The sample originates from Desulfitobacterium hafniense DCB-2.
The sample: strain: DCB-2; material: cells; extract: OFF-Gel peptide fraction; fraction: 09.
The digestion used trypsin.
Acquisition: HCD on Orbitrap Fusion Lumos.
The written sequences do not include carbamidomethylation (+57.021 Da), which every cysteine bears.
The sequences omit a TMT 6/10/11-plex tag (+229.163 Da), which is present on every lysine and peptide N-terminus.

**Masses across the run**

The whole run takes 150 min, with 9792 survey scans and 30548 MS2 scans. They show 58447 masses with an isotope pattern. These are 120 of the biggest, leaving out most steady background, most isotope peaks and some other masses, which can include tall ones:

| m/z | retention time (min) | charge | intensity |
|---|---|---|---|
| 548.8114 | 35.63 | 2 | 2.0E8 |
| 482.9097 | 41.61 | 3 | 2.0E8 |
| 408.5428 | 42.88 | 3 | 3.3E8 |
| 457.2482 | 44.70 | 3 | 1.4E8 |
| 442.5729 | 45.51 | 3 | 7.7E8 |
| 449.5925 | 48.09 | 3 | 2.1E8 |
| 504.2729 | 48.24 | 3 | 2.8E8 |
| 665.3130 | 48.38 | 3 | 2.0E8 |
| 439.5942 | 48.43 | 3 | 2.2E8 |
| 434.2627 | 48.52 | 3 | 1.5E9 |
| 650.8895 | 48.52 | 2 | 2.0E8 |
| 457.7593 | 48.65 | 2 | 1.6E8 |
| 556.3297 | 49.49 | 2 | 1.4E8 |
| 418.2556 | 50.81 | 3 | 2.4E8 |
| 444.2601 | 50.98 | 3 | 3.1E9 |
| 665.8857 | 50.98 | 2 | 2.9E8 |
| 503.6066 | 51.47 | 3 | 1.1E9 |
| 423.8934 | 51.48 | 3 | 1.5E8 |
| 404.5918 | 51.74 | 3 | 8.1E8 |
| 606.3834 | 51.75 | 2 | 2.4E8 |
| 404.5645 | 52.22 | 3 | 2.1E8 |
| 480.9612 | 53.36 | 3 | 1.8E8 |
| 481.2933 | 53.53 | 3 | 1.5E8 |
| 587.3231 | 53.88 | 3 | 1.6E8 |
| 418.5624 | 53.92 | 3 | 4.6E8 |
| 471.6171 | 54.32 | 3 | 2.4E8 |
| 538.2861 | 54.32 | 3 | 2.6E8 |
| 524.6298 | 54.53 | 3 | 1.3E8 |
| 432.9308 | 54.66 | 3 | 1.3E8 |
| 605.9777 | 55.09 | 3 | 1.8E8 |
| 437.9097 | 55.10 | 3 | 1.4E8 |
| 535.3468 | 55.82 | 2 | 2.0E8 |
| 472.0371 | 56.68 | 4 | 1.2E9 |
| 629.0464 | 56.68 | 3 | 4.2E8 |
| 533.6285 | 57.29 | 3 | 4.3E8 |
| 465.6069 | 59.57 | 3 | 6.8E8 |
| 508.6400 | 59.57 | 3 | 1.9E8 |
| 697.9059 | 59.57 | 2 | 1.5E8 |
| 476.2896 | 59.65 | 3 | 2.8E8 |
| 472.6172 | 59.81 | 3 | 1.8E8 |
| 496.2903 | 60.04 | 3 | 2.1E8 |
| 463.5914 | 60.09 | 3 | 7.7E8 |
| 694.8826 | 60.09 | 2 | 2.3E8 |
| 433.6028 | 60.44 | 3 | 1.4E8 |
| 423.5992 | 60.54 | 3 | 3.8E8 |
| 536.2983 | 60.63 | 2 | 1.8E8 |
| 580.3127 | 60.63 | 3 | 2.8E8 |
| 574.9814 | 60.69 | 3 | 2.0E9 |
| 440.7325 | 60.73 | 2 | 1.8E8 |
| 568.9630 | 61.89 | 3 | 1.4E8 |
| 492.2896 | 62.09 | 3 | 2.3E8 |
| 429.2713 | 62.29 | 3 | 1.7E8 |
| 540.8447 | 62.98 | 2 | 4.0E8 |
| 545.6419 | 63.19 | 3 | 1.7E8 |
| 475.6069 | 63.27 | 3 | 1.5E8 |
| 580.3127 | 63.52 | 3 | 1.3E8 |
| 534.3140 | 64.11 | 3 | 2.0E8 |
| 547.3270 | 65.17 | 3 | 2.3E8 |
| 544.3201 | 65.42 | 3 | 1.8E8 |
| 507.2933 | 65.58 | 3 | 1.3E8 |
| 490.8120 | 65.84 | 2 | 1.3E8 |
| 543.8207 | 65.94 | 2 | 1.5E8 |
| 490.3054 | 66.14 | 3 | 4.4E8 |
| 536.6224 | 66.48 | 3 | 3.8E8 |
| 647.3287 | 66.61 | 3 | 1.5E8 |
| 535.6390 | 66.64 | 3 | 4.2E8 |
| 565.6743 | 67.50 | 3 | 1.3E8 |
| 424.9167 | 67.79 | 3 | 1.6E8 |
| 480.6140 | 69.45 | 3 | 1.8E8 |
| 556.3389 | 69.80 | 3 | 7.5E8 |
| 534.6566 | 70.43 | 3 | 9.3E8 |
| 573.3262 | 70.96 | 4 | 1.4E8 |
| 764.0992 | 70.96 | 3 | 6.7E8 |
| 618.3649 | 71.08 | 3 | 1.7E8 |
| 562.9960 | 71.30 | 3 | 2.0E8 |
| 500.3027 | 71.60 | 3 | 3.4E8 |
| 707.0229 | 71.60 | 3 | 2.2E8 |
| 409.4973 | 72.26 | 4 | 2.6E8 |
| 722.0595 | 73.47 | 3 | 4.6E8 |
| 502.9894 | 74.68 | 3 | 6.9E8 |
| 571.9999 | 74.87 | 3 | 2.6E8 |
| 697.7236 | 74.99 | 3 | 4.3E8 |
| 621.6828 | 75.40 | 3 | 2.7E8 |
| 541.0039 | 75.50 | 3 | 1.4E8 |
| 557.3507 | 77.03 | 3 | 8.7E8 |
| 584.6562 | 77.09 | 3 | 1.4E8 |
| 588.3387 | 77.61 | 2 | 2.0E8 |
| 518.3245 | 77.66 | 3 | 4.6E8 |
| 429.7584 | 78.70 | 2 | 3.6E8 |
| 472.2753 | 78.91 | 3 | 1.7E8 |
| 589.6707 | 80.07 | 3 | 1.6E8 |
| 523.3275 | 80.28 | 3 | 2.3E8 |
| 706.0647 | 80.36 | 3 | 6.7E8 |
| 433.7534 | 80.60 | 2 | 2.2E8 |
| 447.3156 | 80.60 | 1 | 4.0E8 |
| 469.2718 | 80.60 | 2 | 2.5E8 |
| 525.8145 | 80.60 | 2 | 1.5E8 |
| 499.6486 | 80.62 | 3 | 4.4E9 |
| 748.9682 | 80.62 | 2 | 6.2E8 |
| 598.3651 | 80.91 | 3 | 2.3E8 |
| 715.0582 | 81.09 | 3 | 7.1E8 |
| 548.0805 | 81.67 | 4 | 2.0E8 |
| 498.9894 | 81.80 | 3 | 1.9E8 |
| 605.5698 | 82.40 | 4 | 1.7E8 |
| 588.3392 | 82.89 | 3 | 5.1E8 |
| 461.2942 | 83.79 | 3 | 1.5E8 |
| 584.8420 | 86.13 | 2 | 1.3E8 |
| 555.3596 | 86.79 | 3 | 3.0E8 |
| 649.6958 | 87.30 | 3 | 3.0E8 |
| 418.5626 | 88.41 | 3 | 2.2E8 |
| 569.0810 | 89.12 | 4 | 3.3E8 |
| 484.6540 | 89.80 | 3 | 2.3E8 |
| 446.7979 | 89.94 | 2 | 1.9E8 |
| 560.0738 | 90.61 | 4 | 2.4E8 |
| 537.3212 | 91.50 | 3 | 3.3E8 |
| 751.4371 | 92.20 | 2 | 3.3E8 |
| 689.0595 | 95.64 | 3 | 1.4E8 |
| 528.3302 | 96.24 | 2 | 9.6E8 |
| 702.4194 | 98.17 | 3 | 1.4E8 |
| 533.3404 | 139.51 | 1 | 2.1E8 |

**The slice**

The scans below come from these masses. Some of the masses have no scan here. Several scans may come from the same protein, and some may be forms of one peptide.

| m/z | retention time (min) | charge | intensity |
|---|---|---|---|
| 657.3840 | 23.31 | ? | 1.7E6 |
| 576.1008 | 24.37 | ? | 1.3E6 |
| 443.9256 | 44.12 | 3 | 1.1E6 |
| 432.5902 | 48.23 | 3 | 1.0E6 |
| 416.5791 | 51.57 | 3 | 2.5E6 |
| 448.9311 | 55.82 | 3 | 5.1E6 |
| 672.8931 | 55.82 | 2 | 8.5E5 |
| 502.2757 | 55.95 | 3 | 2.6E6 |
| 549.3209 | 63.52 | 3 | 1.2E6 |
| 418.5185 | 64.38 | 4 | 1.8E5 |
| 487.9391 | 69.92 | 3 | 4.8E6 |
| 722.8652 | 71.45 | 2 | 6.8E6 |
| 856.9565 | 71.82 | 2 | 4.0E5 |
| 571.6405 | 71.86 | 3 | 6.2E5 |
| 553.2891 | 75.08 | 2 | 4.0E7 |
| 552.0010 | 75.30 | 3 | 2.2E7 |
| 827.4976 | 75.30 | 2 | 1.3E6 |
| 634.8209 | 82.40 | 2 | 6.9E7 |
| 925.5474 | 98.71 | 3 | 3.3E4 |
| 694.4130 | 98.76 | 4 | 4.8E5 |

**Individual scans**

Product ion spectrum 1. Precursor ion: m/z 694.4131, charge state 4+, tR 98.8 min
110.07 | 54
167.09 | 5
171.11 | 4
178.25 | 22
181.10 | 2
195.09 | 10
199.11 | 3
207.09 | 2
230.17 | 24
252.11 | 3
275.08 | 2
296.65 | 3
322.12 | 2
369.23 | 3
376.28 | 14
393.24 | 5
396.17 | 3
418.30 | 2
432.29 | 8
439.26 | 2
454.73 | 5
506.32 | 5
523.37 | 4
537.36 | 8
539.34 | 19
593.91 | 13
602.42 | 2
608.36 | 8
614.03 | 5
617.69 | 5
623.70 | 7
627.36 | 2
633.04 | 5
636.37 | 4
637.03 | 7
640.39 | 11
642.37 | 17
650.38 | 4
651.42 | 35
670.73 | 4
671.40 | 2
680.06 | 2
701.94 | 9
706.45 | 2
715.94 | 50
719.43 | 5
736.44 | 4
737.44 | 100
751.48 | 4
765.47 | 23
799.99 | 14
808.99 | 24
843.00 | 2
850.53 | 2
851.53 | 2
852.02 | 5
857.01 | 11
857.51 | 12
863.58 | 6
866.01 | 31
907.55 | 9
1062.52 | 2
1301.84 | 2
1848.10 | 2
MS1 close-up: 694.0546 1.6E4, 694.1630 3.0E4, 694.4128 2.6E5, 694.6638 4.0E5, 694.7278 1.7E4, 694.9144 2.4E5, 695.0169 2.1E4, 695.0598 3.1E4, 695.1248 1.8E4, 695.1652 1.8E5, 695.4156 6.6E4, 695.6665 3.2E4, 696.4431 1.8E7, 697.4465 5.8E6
Proposed sequence: YIKPILDEVSNHGIPTYK
Estimated confidence: high
Source protein: HTH OST-type domain-containing protein (Dhaf_2652, B8FW66)
Marked peaks: y1 (376.28) | y2 (539.34) | y3 (640.39) | y4 (737.44) | y4^2+ (369.23) | y5 (850.53) | y6 (907.55) | b1 (393.24) | b2 (506.32) | b3 (863.58) | b3^2+ (432.29) | b5^2+ (537.36) | b6^2+ (593.91) | b7 (1301.84) | b7^2+ (651.42) | b8^2+ (715.94) | b9^2+ (765.47) | b10^2+ (808.99) | b11^2+ (866.01) | b13^3+ (642.37) | b14^3+ (680.06) | y4-H2O (719.43) | b10-H2O^2+ (799.99) | b11-H2O^2+ (857.01) | b11-NH3^2+ (857.51) | internal HG-CO (167.09) | internal GI (171.11) | internal PT-H2O (181.10) | internal HG (195.09) | internal PT (199.11) | internal NH (252.11) | internal SNHG (396.17) | internal PILD (439.26) | imm(H) (110.07) | intact tag (230.17) | y5 M+1 (851.53)

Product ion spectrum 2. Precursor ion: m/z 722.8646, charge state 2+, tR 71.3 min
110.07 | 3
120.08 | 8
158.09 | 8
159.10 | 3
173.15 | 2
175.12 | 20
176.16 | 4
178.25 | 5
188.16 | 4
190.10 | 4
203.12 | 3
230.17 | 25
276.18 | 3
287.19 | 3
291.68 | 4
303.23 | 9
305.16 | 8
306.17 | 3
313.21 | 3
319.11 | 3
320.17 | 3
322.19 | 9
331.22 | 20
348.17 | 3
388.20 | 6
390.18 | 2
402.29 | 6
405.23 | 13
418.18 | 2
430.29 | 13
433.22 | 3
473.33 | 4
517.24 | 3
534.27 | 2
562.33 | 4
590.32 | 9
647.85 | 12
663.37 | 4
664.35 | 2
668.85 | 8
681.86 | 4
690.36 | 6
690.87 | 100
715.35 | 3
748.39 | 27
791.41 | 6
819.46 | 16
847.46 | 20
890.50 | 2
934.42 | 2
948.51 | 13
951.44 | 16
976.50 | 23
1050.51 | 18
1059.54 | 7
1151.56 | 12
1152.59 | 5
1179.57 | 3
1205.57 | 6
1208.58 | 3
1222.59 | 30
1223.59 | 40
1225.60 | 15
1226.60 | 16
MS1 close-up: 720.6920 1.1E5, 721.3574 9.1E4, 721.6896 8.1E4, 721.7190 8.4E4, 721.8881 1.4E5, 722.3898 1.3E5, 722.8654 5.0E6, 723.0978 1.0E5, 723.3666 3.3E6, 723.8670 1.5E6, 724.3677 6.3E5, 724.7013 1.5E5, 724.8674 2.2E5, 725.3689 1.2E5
Proposed sequence: TVCTGVEM[Oxidation]FR
Estimated confidence: high
Source protein: Elongation factor Tu (tuf, B8G1W4)
Marked peaks: y1 (175.12) | y2 (322.19) | b1 (331.22) | b2 (430.29) | b3 (590.32) | b5 (748.39) | b6 (847.46) | b7 (976.50) | y1-NH3 (158.09) | y2-NH3 (305.16) | y3-CH4SO (405.23) | y4-CH4SO (534.27) | y6-CH4SO (690.36) | y7-CH4SO (791.41) | y8-CH4SO (951.44) | y9-CH4SO (1050.51) | b8-CH4SO (1059.54) | a1 (303.23) | a2 (402.29) | a3 (562.33) | a6 (819.46) | a7 (948.51) | precursor-CH4SO^2+ (690.87) | internal CTG (319.11) | internal VCTG (418.18) | imm(F) (120.08) | intact tag (230.17)

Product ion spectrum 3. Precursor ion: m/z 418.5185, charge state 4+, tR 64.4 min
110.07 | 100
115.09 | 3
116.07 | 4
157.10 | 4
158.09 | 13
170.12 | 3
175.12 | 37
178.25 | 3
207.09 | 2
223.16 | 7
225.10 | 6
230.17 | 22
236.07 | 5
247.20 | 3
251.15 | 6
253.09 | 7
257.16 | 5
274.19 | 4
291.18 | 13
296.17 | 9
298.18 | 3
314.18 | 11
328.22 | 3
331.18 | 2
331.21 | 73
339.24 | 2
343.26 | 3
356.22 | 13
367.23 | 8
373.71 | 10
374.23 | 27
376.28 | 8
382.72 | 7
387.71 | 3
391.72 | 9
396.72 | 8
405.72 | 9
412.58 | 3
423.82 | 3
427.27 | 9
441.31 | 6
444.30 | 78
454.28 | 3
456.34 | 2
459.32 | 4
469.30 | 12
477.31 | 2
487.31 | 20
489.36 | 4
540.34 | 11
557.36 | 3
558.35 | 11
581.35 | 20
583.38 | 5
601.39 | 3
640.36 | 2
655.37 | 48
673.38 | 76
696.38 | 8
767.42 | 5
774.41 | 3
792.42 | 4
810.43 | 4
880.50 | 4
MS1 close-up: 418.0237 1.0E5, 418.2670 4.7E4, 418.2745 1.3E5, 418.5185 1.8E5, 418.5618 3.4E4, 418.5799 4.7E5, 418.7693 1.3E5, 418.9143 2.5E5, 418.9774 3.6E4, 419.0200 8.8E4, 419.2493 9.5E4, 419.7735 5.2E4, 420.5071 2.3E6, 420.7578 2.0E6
Proposed sequence: HLDTEIKK
Estimated confidence: high
Source protein: Transcriptional regulator, MarR family (Dhaf_2461, B8FU75)
Marked peaks: y1 (376.28) | y3^2+ (423.82) | b1 (367.23) | b3^2+ (298.18) | a1 (339.24) | imm(H) (110.07) | intact tag (230.17)

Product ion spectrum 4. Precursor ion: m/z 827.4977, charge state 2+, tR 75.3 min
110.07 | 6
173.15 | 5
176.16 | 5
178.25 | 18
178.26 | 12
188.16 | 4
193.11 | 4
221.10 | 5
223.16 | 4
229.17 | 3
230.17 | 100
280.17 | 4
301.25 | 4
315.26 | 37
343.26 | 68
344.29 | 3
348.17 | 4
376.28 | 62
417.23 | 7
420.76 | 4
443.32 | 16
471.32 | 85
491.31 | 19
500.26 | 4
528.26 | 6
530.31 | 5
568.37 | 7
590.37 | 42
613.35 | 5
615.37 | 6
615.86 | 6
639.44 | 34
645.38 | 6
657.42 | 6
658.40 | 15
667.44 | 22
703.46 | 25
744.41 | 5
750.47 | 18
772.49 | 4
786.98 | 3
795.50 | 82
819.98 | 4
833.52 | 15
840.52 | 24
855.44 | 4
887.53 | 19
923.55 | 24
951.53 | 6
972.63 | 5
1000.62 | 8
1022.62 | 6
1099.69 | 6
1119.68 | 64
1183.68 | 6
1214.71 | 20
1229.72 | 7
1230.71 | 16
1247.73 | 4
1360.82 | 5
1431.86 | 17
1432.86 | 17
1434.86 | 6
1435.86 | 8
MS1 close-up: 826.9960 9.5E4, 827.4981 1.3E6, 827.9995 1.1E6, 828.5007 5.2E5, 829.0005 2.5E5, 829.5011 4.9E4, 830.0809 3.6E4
Proposed sequence: IQPVM[Oxidation]HIVDK
Estimated confidence: high
Source protein: Peptidase T (pepT, B8G1J0)
Marked peaks: y1 (376.28) | y2 (491.31) | y3 (590.37) | y4 (703.46) | y5 (840.52) | y5^2+ (420.76) | y8 (1183.68) | b1 (343.26) | b2 (471.32) | b3 (568.37) | b4 (667.44) | b6 (951.53) | y6-CH4SO (923.55) | y7-CH4SO (1022.62) | y8-CH4SO (1119.68) | y9-CH4SO (1247.73) | b5-CH4SO (750.47) | b6-CH4SO (887.53) | b7-CH4SO (1000.62) | b8-CH4SO (1099.69) | b9-CH4SO (1214.71) | a1 (315.26) | a2 (443.32) | a4 (639.44) | precursor-CH4SO^2+ (795.50) | imm(H) (110.07) | intact tag (230.17)

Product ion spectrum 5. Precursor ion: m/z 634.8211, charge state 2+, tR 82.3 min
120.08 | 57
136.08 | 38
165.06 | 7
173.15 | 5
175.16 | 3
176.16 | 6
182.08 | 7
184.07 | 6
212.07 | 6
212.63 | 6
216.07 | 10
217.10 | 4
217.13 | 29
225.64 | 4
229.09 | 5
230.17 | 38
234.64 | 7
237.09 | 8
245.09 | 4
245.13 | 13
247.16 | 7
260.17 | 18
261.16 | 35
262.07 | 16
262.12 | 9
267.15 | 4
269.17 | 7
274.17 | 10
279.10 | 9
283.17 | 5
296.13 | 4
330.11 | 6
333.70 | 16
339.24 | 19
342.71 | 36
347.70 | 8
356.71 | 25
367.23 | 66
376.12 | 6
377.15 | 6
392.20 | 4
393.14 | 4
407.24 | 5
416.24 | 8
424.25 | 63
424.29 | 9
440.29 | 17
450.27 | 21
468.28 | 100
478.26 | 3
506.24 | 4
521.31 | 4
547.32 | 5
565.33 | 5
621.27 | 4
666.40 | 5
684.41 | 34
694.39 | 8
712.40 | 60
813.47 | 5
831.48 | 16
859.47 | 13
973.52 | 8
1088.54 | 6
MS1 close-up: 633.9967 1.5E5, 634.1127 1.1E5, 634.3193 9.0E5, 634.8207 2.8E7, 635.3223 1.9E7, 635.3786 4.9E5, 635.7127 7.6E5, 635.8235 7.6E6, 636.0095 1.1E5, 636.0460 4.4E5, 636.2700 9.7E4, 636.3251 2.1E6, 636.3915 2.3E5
Proposed sequence: HTPFFNNY
Estimated confidence: high
Source protein: Elongation factor Tu (tuf, B8G1W4)
Marked peaks: y1 (182.08) | y2 (296.13) | b1 (367.23) | b2 (468.28) | b3 (565.33) | b4 (712.40) | b4^2+ (356.71) | b5 (859.47) | b6 (973.52) | y2-NH3 (279.10) | y3-NH3 (393.14) | b2-H2O (450.27) | b3-H2O (547.32) | b4-H2O (694.39) | b4-H2O^2+ (347.70) | b6-H2O^2+ (478.26) | a1 (339.24) | a2 (440.29) | a4 (684.41) | a5 (831.48) | internal PF-CO (217.13) | internal NN (229.09) | internal PF (245.13) | internal FN (262.12) | internal PFF (392.20) | internal PFFN (506.24) | imm(F) (120.08) | imm(Y) (136.08) | intact tag (230.17)

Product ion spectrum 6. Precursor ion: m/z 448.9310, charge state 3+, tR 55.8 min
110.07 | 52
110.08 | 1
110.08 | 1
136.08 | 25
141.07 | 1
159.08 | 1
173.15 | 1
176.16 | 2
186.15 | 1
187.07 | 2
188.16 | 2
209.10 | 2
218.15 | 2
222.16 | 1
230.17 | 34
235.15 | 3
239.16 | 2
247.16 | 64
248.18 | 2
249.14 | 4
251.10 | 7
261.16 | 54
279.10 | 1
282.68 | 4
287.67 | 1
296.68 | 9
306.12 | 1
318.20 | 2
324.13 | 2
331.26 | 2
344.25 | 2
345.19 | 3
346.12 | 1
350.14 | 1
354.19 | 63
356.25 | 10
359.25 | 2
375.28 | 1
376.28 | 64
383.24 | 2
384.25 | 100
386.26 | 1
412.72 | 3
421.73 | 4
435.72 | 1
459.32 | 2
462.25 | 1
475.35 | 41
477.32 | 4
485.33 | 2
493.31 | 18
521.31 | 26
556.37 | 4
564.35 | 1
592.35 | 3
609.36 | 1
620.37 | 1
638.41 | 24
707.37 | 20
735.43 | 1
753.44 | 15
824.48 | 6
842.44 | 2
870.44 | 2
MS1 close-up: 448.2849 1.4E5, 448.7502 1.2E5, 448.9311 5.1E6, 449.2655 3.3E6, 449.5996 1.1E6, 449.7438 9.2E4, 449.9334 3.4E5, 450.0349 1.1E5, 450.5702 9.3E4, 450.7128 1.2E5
Proposed sequence: PGHADYVK
Estimated confidence: high
Source protein: Elongation factor Tu (tuf, B8G1W4)
Marked peaks: y1 (376.28) | y2 (475.35) | y3 (638.41) | y4 (753.44) | y5 (824.48) | b2 (384.25) | b3 (521.31) | b3^2+ (261.16) | b4 (592.35) | b4^2+ (296.68) | b5 (707.37) | b5^2+ (354.19) | b6 (870.44) | b6^2+ (435.72) | y1-NH3 (359.25) | y4-H2O (735.43) | b4-H2O^2+ (287.67) | b5-H2O^2+ (345.19) | a2 (356.25) | a3 (493.31) | a4 (564.35) | a6 (842.44) | internal AD-CO (159.08) | internal AD (187.07) | internal HA (209.10) | internal DY-CO (251.10) | internal DY (279.10) | internal HAD (324.13) | internal ADY (350.14) | imm(H) (110.07) | imm(Y) (136.08) | intact tag (230.17)

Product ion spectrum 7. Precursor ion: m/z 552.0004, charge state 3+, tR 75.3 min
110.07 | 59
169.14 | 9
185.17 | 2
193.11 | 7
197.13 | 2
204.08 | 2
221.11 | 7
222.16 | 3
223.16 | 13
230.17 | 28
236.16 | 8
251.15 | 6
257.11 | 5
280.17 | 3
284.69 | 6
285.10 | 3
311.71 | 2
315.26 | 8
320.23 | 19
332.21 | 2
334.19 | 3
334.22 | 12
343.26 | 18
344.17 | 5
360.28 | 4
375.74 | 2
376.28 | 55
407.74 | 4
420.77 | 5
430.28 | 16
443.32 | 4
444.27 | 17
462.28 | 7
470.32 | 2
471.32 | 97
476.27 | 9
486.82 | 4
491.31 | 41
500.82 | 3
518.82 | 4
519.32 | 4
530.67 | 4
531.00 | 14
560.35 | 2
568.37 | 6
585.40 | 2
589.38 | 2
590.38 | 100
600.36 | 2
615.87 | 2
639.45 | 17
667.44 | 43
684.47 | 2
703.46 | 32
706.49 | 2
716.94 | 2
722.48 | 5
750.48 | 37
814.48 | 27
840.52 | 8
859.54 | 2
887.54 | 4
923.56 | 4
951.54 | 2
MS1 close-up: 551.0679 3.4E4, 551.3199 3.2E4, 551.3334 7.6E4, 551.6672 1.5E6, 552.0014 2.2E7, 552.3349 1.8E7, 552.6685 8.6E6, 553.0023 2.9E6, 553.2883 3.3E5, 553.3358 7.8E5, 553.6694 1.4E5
The same neutral mass as scan 4, in a different charge state and at about the same time. The peaks in common include scan 4's b4, b6, y1, y2, y3, y4, y5 and y5^2+.
Proposed sequence: IQPVM[Oxidation]HIVDK
Estimated confidence: high
Source protein: Peptidase T (pepT, B8G1J0)
Marked peaks: y1 (376.28) | y2 (491.31) | y3 (590.38) | y4 (703.46) | y5 (840.52) | y5^2+ (420.77) | b1 (343.26) | b2 (471.32) | b3 (568.37) | b4 (667.44) | b5 (814.48) | b6 (951.54) | b6^2+ (476.27) | y6-CH4SO (923.56) | b5-CH4SO (750.48) | b6-CH4SO (887.54) | a1 (315.26) | a2 (443.32) | a4 (639.45) | precursor-CH4SO^3+ (530.67) | internal PV-CO (169.14) | internal PV (197.13) | internal HI-CO (223.16) | internal HI (251.15) | internal M[Oxidation]H-CO (257.11) | internal M[Oxidation]H (285.10) | internal PVM[Oxidation] (344.17) | imm(H) (110.07) | intact tag (230.17)

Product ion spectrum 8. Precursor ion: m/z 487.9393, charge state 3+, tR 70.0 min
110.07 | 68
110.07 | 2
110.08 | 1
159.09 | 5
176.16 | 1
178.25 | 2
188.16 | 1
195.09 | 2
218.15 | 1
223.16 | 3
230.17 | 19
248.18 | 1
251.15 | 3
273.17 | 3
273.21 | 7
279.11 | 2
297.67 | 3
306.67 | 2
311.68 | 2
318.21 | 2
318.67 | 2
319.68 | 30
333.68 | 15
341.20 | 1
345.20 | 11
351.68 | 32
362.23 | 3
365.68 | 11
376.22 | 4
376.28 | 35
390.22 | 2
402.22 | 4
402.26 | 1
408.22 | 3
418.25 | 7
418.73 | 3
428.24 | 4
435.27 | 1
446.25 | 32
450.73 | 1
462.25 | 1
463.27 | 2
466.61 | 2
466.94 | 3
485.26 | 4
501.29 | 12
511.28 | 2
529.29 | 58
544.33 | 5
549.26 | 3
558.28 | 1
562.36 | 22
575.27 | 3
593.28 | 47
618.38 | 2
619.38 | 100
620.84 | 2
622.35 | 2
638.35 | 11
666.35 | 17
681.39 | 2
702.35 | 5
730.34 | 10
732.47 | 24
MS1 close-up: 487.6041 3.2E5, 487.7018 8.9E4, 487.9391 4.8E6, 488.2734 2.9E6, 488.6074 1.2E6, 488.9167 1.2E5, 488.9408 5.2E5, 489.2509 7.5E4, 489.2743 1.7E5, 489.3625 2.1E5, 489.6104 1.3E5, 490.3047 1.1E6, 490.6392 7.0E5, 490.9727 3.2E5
Proposed sequence: DTM[Oxidation]HLGWK
Estimated confidence: high
Source protein: Protein DltD (Dhaf_0168, B8FZF3)
Marked peaks: y1 (376.28) | y2 (562.36) | y3 (619.38) | y4 (732.47) | y5^2+ (435.27) | b1 (345.20) | b2 (446.25) | b3 (593.28) | b4 (730.34) | b4^2+ (365.68) | b6^2+ (450.73) | y2-NH3^2+ (273.17) | b2-H2O (428.24) | b3-CH4SO (529.29) | b3-H2O (575.27) | b4-CH4SO (666.35) | a2 (418.25) | a4 (702.35) | precursor-CH4SO^3+ (466.61) | internal HL-CO (223.16) | internal HL (251.15) | imm(H) (110.07) | imm(W) (159.09) | intact tag (230.17) | precursor-CH4SO^3+ M+1 (466.94)

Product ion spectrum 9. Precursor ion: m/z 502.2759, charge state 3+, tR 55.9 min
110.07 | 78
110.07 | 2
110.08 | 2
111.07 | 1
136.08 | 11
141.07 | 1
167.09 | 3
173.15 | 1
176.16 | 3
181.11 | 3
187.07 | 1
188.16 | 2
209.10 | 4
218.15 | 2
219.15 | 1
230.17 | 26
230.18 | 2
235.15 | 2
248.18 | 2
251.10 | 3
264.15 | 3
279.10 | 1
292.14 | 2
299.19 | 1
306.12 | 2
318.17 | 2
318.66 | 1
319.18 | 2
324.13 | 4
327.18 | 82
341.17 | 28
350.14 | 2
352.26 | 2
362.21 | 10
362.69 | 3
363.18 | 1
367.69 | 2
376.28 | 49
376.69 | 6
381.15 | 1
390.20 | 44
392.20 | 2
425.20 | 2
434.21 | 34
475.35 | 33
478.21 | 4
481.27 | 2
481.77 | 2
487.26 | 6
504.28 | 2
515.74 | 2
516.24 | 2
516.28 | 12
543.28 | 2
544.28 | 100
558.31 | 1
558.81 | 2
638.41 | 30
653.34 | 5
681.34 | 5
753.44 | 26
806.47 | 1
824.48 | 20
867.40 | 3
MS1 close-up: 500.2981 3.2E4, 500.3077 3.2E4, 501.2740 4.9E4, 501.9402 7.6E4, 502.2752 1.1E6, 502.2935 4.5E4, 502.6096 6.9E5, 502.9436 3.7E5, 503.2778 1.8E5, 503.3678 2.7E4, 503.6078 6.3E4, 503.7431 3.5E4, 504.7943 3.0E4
Relative to scan 6, this peptide measures about 160.03 Da heavier. Recurring here: scan 6's y1, y2, y3, y4 and y5. Moved by the same mass, divided by the ion's charge: scan 6's b2 to 544.28 (b3 here), b3 to 681.34 (b4 here), b3^2+ to 341.17 (b4^2+ here), b4^2+ to 376.69 (b5^2+ here), b5 to 867.40 (b6 here).
Proposed sequence: CPGHADYVK
Estimated confidence: high
Source protein: Elongation factor Tu (tuf, B8G1W4)
Marked peaks: y1 (376.28) | y2 (475.35) | y3 (638.41) | y4 (753.44) | y5 (824.48) | y6^2+ (481.27) | y8^2+ (558.31) | b1 (390.20) | b2 (487.26) | b3 (544.28) | b4 (681.34) | b4^2+ (341.17) | b5^2+ (376.69) | b6 (867.40) | b6^2+ (434.21) | b7^2+ (515.74) | y5-H2O (806.47) | b5-H2O^2+ (367.69) | b6-H2O^2+ (425.20) | a1 (362.21) | a3 (516.28) | a4 (653.34) | internal HA-CO (181.11) | internal AD (187.07) | internal HA (209.10) | internal DY-CO (251.10) | internal DY (279.10) | internal PGH (292.14) | internal HAD (324.13) | internal ADY (350.14) | internal PGHA (363.18) | internal GHAD (381.15) | internal PGHAD (478.21) | imm(H) (110.07) | imm(Y) (136.08) | intact tag (230.17) | b7^2+ M+1 (516.24) | y8^2+ M+1 (558.81)

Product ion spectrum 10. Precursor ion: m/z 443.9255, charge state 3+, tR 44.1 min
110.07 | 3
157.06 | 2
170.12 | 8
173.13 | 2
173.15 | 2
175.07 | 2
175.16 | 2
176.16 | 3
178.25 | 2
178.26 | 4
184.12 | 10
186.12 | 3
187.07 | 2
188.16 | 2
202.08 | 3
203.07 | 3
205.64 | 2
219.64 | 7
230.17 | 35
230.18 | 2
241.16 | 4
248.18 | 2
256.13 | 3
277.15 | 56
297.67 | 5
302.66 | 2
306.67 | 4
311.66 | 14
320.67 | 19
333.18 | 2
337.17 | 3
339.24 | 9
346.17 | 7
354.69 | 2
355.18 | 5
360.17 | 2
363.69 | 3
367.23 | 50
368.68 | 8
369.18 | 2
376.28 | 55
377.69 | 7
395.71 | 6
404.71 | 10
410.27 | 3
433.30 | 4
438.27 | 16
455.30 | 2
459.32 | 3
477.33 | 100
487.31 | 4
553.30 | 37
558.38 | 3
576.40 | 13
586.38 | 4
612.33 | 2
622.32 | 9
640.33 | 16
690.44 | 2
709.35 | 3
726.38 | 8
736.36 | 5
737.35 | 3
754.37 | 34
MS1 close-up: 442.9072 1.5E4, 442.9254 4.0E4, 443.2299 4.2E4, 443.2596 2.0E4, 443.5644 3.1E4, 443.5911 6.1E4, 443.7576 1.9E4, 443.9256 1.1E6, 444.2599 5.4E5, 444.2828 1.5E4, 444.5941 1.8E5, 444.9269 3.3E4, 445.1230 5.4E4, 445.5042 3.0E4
Proposed sequence: HADSNVTK
Estimated confidence: high
Source protein: Transcriptional regulator, MarR family (Dhaf_2461, B8FU75)
Marked peaks: y1 (376.28) | y2 (477.33) | y3 (576.40) | y4 (690.44) | b1 (367.23) | b1^2+ (184.12) | b2 (438.27) | b2^2+ (219.64) | b3 (553.30) | b3^2+ (277.15) | b4 (640.33) | b4^2+ (320.67) | b5 (754.37) | b5^2+ (377.69) | y2-H2O (459.32) | y3-H2O (558.38) | b4-H2O (622.32) | b4-H2O^2+ (311.66) | b5-H2O (736.36) | b5-NH3 (737.35) | b5-H2O^2+ (368.68) | b5-NH3^2+ (369.18) | a1 (339.24) | a2 (410.27) | a4 (612.33) | a5 (726.38) | internal DS-CO (175.07) | internal AD (187.07) | internal SN (202.08) | internal DS (203.07) | imm(H) (110.07) | intact tag (230.17)

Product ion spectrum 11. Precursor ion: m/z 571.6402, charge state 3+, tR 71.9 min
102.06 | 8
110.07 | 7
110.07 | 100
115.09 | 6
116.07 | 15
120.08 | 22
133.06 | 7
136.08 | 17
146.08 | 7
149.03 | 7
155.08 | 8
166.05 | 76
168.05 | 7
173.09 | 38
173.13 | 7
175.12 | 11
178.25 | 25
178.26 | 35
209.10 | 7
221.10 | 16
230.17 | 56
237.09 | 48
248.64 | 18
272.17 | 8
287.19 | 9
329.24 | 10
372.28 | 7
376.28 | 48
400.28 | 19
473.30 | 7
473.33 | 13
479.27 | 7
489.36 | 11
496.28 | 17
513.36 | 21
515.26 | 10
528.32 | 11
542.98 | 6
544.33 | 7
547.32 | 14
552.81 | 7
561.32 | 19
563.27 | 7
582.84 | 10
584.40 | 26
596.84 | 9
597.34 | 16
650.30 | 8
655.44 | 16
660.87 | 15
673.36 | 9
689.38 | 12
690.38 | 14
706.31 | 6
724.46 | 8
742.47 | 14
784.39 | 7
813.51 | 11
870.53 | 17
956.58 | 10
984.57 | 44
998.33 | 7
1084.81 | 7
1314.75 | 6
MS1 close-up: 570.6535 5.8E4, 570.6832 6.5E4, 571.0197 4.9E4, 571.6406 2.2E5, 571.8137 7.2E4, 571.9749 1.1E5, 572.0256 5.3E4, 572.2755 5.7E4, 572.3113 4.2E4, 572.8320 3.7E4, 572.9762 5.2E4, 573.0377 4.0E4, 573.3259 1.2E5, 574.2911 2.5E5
Proposed sequence: GILAASAGNHAQGVAM[Oxidation]
Estimated confidence: high
Source protein: threonine ammonia-lyase (Dhaf_1079, B8FZR5)
Marked peaks: y1 (166.05) | y2 (237.09) | b1 (287.19) | b2 (400.28) | b3 (513.36) | b4 (584.40) | b5 (655.44) | b6 (742.47) | b7 (813.51) | b8 (870.53) | b9 (984.57) | b10^2+ (561.32) | b11^2+ (596.84) | b12^2+ (660.87) | b13^2+ (689.38) | y1-CH4SO (102.06) | y2-CH4SO (173.09) | b6-H2O (724.46) | b10-NH3^2+ (552.81) | a2 (372.28) | a9 (956.58) | internal HA (209.10) | imm(H) (110.07) | intact tag (230.17)

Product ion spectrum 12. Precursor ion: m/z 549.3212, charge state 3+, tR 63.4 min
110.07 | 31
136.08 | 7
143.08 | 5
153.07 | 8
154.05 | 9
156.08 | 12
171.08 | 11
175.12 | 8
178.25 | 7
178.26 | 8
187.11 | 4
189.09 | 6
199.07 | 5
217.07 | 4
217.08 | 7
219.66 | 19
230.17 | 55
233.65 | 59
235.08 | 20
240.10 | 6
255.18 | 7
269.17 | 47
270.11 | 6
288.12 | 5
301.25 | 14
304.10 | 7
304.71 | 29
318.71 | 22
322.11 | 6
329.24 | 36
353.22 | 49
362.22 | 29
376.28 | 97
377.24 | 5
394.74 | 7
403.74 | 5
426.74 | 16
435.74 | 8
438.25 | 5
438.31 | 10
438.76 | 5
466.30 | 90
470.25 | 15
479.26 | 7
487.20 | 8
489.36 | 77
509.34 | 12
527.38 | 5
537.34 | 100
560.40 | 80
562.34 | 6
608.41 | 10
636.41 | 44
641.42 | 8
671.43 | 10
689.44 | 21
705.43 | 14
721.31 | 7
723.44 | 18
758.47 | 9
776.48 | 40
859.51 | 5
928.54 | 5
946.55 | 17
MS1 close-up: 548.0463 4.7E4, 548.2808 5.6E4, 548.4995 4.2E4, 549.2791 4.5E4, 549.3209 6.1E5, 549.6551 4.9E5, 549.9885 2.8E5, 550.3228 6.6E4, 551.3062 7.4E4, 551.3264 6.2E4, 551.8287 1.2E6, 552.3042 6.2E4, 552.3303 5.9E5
Proposed sequence: VHAVSM[Oxidation]SEALK
Estimated confidence: high
Source protein: ABC3 transporter permease C-terminal domain-containing protein (Dhaf_1694, B8FPS6)
Marked peaks: y1 (376.28) | y2 (489.36) | y3 (560.40) | y4 (689.44) | y5 (776.48) | b1 (329.24) | b2 (466.30) | b2^2+ (233.65) | b3 (537.34) | b3^2+ (269.17) | b4 (636.41) | b4^2+ (318.71) | b5 (723.44) | b5^2+ (362.22) | b6^2+ (435.74) | b7^2+ (479.26) | y4-H2O (671.43) | y5-H2O (758.47) | y6-CH4SO (859.51) | y7-CH4SO (946.55) | b5-H2O (705.43) | b5-H2O^2+ (353.22) | b6-H2O^2+ (426.74) | b7-H2O^2+ (470.25) | a1 (301.25) | a2 (438.31) | a3 (509.34) | a4 (608.41) | internal VS (187.11) | internal SE-CO (189.09) | internal SE-H2O (199.07) | internal SM[Oxidation]-H2O (217.07) | internal SE (217.08) | internal SM[Oxidation] (235.08) | internal SEA-H2O (270.11) | internal SEA (288.12) | internal SM[Oxidation]S-H2O (304.10) | internal SM[Oxidation]S (322.11) | imm(H) (110.07) | intact tag (230.17)

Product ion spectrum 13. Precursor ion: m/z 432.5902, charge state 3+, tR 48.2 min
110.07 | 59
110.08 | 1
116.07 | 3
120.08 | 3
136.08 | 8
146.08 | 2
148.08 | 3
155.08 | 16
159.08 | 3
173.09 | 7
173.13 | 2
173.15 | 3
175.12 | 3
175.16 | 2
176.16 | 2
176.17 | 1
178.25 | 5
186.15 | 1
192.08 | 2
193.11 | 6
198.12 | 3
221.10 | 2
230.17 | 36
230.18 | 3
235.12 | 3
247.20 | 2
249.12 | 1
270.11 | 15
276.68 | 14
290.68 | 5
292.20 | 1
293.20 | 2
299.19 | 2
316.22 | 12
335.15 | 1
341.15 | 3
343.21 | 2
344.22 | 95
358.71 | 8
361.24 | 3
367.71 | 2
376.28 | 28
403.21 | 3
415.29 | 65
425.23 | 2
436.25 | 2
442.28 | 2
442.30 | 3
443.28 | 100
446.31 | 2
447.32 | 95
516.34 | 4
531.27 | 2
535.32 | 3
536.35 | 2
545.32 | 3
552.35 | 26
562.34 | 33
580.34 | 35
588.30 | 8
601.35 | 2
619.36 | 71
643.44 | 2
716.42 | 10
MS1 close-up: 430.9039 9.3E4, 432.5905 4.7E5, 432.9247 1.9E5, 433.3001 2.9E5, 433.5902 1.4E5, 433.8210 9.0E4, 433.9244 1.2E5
Proposed sequence: NVHPGN[Deamidated]AK
Estimated confidence: high
Source protein: Peptidase T (pepT, B8G1J0)
Marked peaks: y1 (376.28) | y2 (447.32) | y3 (562.34) | y4 (619.36) | y5 (716.42) | y5^2+ (358.71) | b1 (344.22) | b2 (443.28) | b3 (580.34) | b3^2+ (290.68) | b5^2+ (367.71) | b6^2+ (425.23) | y3-NH3 (545.32) | y4-H2O (601.35) | a1 (316.22) | a2 (415.29) | a3 (552.35) | internal PG (155.08) | internal HP (235.12) | internal PGN[Deamidated] (270.11) | internal PGN[Deamidated]A (341.15) | imm(H) (110.07) | intact tag (230.17)

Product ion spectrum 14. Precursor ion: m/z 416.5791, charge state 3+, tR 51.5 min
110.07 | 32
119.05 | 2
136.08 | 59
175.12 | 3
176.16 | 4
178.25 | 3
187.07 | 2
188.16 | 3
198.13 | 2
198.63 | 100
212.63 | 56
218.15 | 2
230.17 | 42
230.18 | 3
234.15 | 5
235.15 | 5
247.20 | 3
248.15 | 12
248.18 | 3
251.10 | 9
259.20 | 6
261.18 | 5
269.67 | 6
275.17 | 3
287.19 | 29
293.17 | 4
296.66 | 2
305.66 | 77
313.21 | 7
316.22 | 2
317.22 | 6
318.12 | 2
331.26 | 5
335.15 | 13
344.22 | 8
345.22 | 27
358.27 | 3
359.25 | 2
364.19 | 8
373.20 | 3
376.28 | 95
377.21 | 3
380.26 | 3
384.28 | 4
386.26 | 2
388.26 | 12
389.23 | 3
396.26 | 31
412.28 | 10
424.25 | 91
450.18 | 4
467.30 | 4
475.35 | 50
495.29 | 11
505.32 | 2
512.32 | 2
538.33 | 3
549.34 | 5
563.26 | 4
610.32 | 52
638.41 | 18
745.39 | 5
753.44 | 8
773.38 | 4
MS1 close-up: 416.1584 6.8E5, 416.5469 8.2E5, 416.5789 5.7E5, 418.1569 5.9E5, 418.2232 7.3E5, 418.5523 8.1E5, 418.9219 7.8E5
Against scan 6, the neutral mass is about 97.06 Da lighter. Shared peaks include that scan's y1, y2, y3 and y4. Shifted by that mass, divided by the ion's charge: that scan's b2 to 287.19 (b1 here), b3 to 424.25 (b2 here), b3^2+ to 212.63 (b2^2+ here), b4 to 495.29 (b3 here), b4^2+ to 248.15 (b3^2+ here).
Proposed sequence: GHADYVK
Estimated confidence: high
Source protein: Elongation factor Tu (tuf, B8G1W4)
Marked peaks: y1 (376.28) | y2 (475.35) | y3 (638.41) | y4 (753.44) | b1 (287.19) | b2 (424.25) | b2^2+ (212.63) | b3 (495.29) | b3^2+ (248.15) | b4 (610.32) | b4^2+ (305.66) | b5 (773.38) | y1-H2O (358.27) | y1-NH3 (359.25) | b4-H2O^2+ (296.66) | a1 (259.20) | a2 (396.26) | a3 (467.30) | a5 (745.39) | internal AD (187.07) | imm(H) (110.07) | imm(Y) (136.08) | intact tag (230.17)

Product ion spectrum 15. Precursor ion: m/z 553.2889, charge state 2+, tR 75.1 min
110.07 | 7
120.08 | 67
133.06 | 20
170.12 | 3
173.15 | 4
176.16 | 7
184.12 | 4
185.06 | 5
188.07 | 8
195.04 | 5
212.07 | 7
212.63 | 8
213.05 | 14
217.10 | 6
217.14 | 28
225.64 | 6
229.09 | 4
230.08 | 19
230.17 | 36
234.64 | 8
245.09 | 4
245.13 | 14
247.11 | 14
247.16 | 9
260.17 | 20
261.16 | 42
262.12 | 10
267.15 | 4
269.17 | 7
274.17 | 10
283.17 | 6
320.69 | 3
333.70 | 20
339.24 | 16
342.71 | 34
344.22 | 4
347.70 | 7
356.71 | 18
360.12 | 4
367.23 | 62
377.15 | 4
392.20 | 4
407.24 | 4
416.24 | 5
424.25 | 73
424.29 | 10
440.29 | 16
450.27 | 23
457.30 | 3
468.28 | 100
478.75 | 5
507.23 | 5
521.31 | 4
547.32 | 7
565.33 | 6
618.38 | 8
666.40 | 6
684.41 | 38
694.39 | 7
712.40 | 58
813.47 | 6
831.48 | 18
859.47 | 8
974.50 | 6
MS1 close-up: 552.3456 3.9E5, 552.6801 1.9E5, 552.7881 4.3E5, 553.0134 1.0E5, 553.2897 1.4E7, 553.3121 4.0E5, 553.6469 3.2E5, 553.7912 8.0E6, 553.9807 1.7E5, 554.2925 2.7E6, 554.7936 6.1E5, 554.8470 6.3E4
Relative to scan 5, this peptide measures about 163.06 Da lighter. The peaks in common include scan 5's b1, b2, b3, b4, b4^2+ and b5. Moved by the same mass: scan 5's y2 to 133.06 (y1 here).
Proposed sequence: HTPFFNN
Estimated confidence: high
Source protein: Elongation factor Tu (tuf, B8G1W4)
Marked peaks: y1 (133.06) | y2 (247.11) | b1 (367.23) | b2 (468.28) | b3 (565.33) | b4 (712.40) | b4^2+ (356.71) | b5 (859.47) | y2-H2O (229.09) | y2-NH3 (230.08) | y3-NH3 (377.15) | b2-H2O (450.27) | b3-H2O (547.32) | b4-H2O (694.39) | b4-H2O^2+ (347.70) | b6-NH3^2+ (478.75) | a1 (339.24) | a2 (440.29) | a4 (684.41) | a5 (831.48) | internal PF-CO (217.14) | internal PF (245.13) | internal FN (262.12) | internal PFF (392.20) | imm(H) (110.07) | imm(F) (120.08) | intact tag (230.17)

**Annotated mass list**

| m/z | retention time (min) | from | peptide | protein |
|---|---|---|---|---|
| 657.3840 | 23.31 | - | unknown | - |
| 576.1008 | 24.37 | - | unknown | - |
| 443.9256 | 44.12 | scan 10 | HADSNVTK | Transcriptional regulator, MarR family (B8FU75) |
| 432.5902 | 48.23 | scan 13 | NVHPGN[Deamidated]AK | pepT |
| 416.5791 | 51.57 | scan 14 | GHADYVK | tuf |
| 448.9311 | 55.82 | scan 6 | PGHADYVK | tuf |
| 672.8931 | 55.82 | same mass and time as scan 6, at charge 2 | PGHADYVK | tuf |
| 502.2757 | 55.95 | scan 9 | CPGHADYVK | tuf |
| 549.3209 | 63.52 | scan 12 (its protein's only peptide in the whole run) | VHAVSM[Oxidation]SEALK | ABC3 transporter permease C-terminal domain-containing protein (B8FPS6) (rests on one peptide) |
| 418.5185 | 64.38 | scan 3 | HLDTEIKK | Transcriptional regulator, MarR family (B8FU75) |
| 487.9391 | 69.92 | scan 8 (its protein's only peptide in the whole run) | DTM[Oxidation]HLGWK | Protein DltD (B8FZF3) (rests on one peptide) |
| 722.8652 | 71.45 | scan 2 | TVCTGVEM[Oxidation]FR | tuf |
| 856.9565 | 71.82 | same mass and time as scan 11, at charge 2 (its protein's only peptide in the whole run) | GILAASAGNHAQGVAM[Oxidation] | threonine ammonia-lyase (B8FZR5) (rests on one peptide) |
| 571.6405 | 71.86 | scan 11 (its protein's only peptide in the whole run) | GILAASAGNHAQGVAM[Oxidation] | threonine ammonia-lyase (B8FZR5) (rests on one peptide) |
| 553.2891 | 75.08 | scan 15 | HTPFFNN | tuf |
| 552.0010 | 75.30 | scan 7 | IQPVM[Oxidation]HIVDK | pepT |
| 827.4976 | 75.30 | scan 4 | IQPVM[Oxidation]HIVDK | pepT |
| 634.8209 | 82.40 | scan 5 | HTPFFNNY | tuf |
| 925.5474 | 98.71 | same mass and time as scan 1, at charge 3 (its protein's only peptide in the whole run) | YIKPILDEVSNHGIPTYK | HTH OST-type domain-containing protein (B8FW66) (rests on one peptide) |
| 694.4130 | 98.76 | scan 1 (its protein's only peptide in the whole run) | YIKPILDEVSNHGIPTYK | HTH OST-type domain-containing protein (B8FW66) (rests on one peptide) |

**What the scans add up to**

- Scans 2, 5, 6, 9, 14 and 15: 6 peptides of Elongation factor Tu (tuf, B8G1W4). These scans cover residues 82-90, 260-269 and 326-333 of its 400 residues.
- Scans 3 and 10: 2 peptides of Transcriptional regulator, MarR family (Dhaf_2461, B8FU75). These scans cover residues 47-54 and 142-149 of its 157 residues.
- Scans 4, 7 and 13: 2 peptides of Peptidase T (pepT, B8G1J0). These scans cover residues 222-229 and 326-335 of its 410 residues.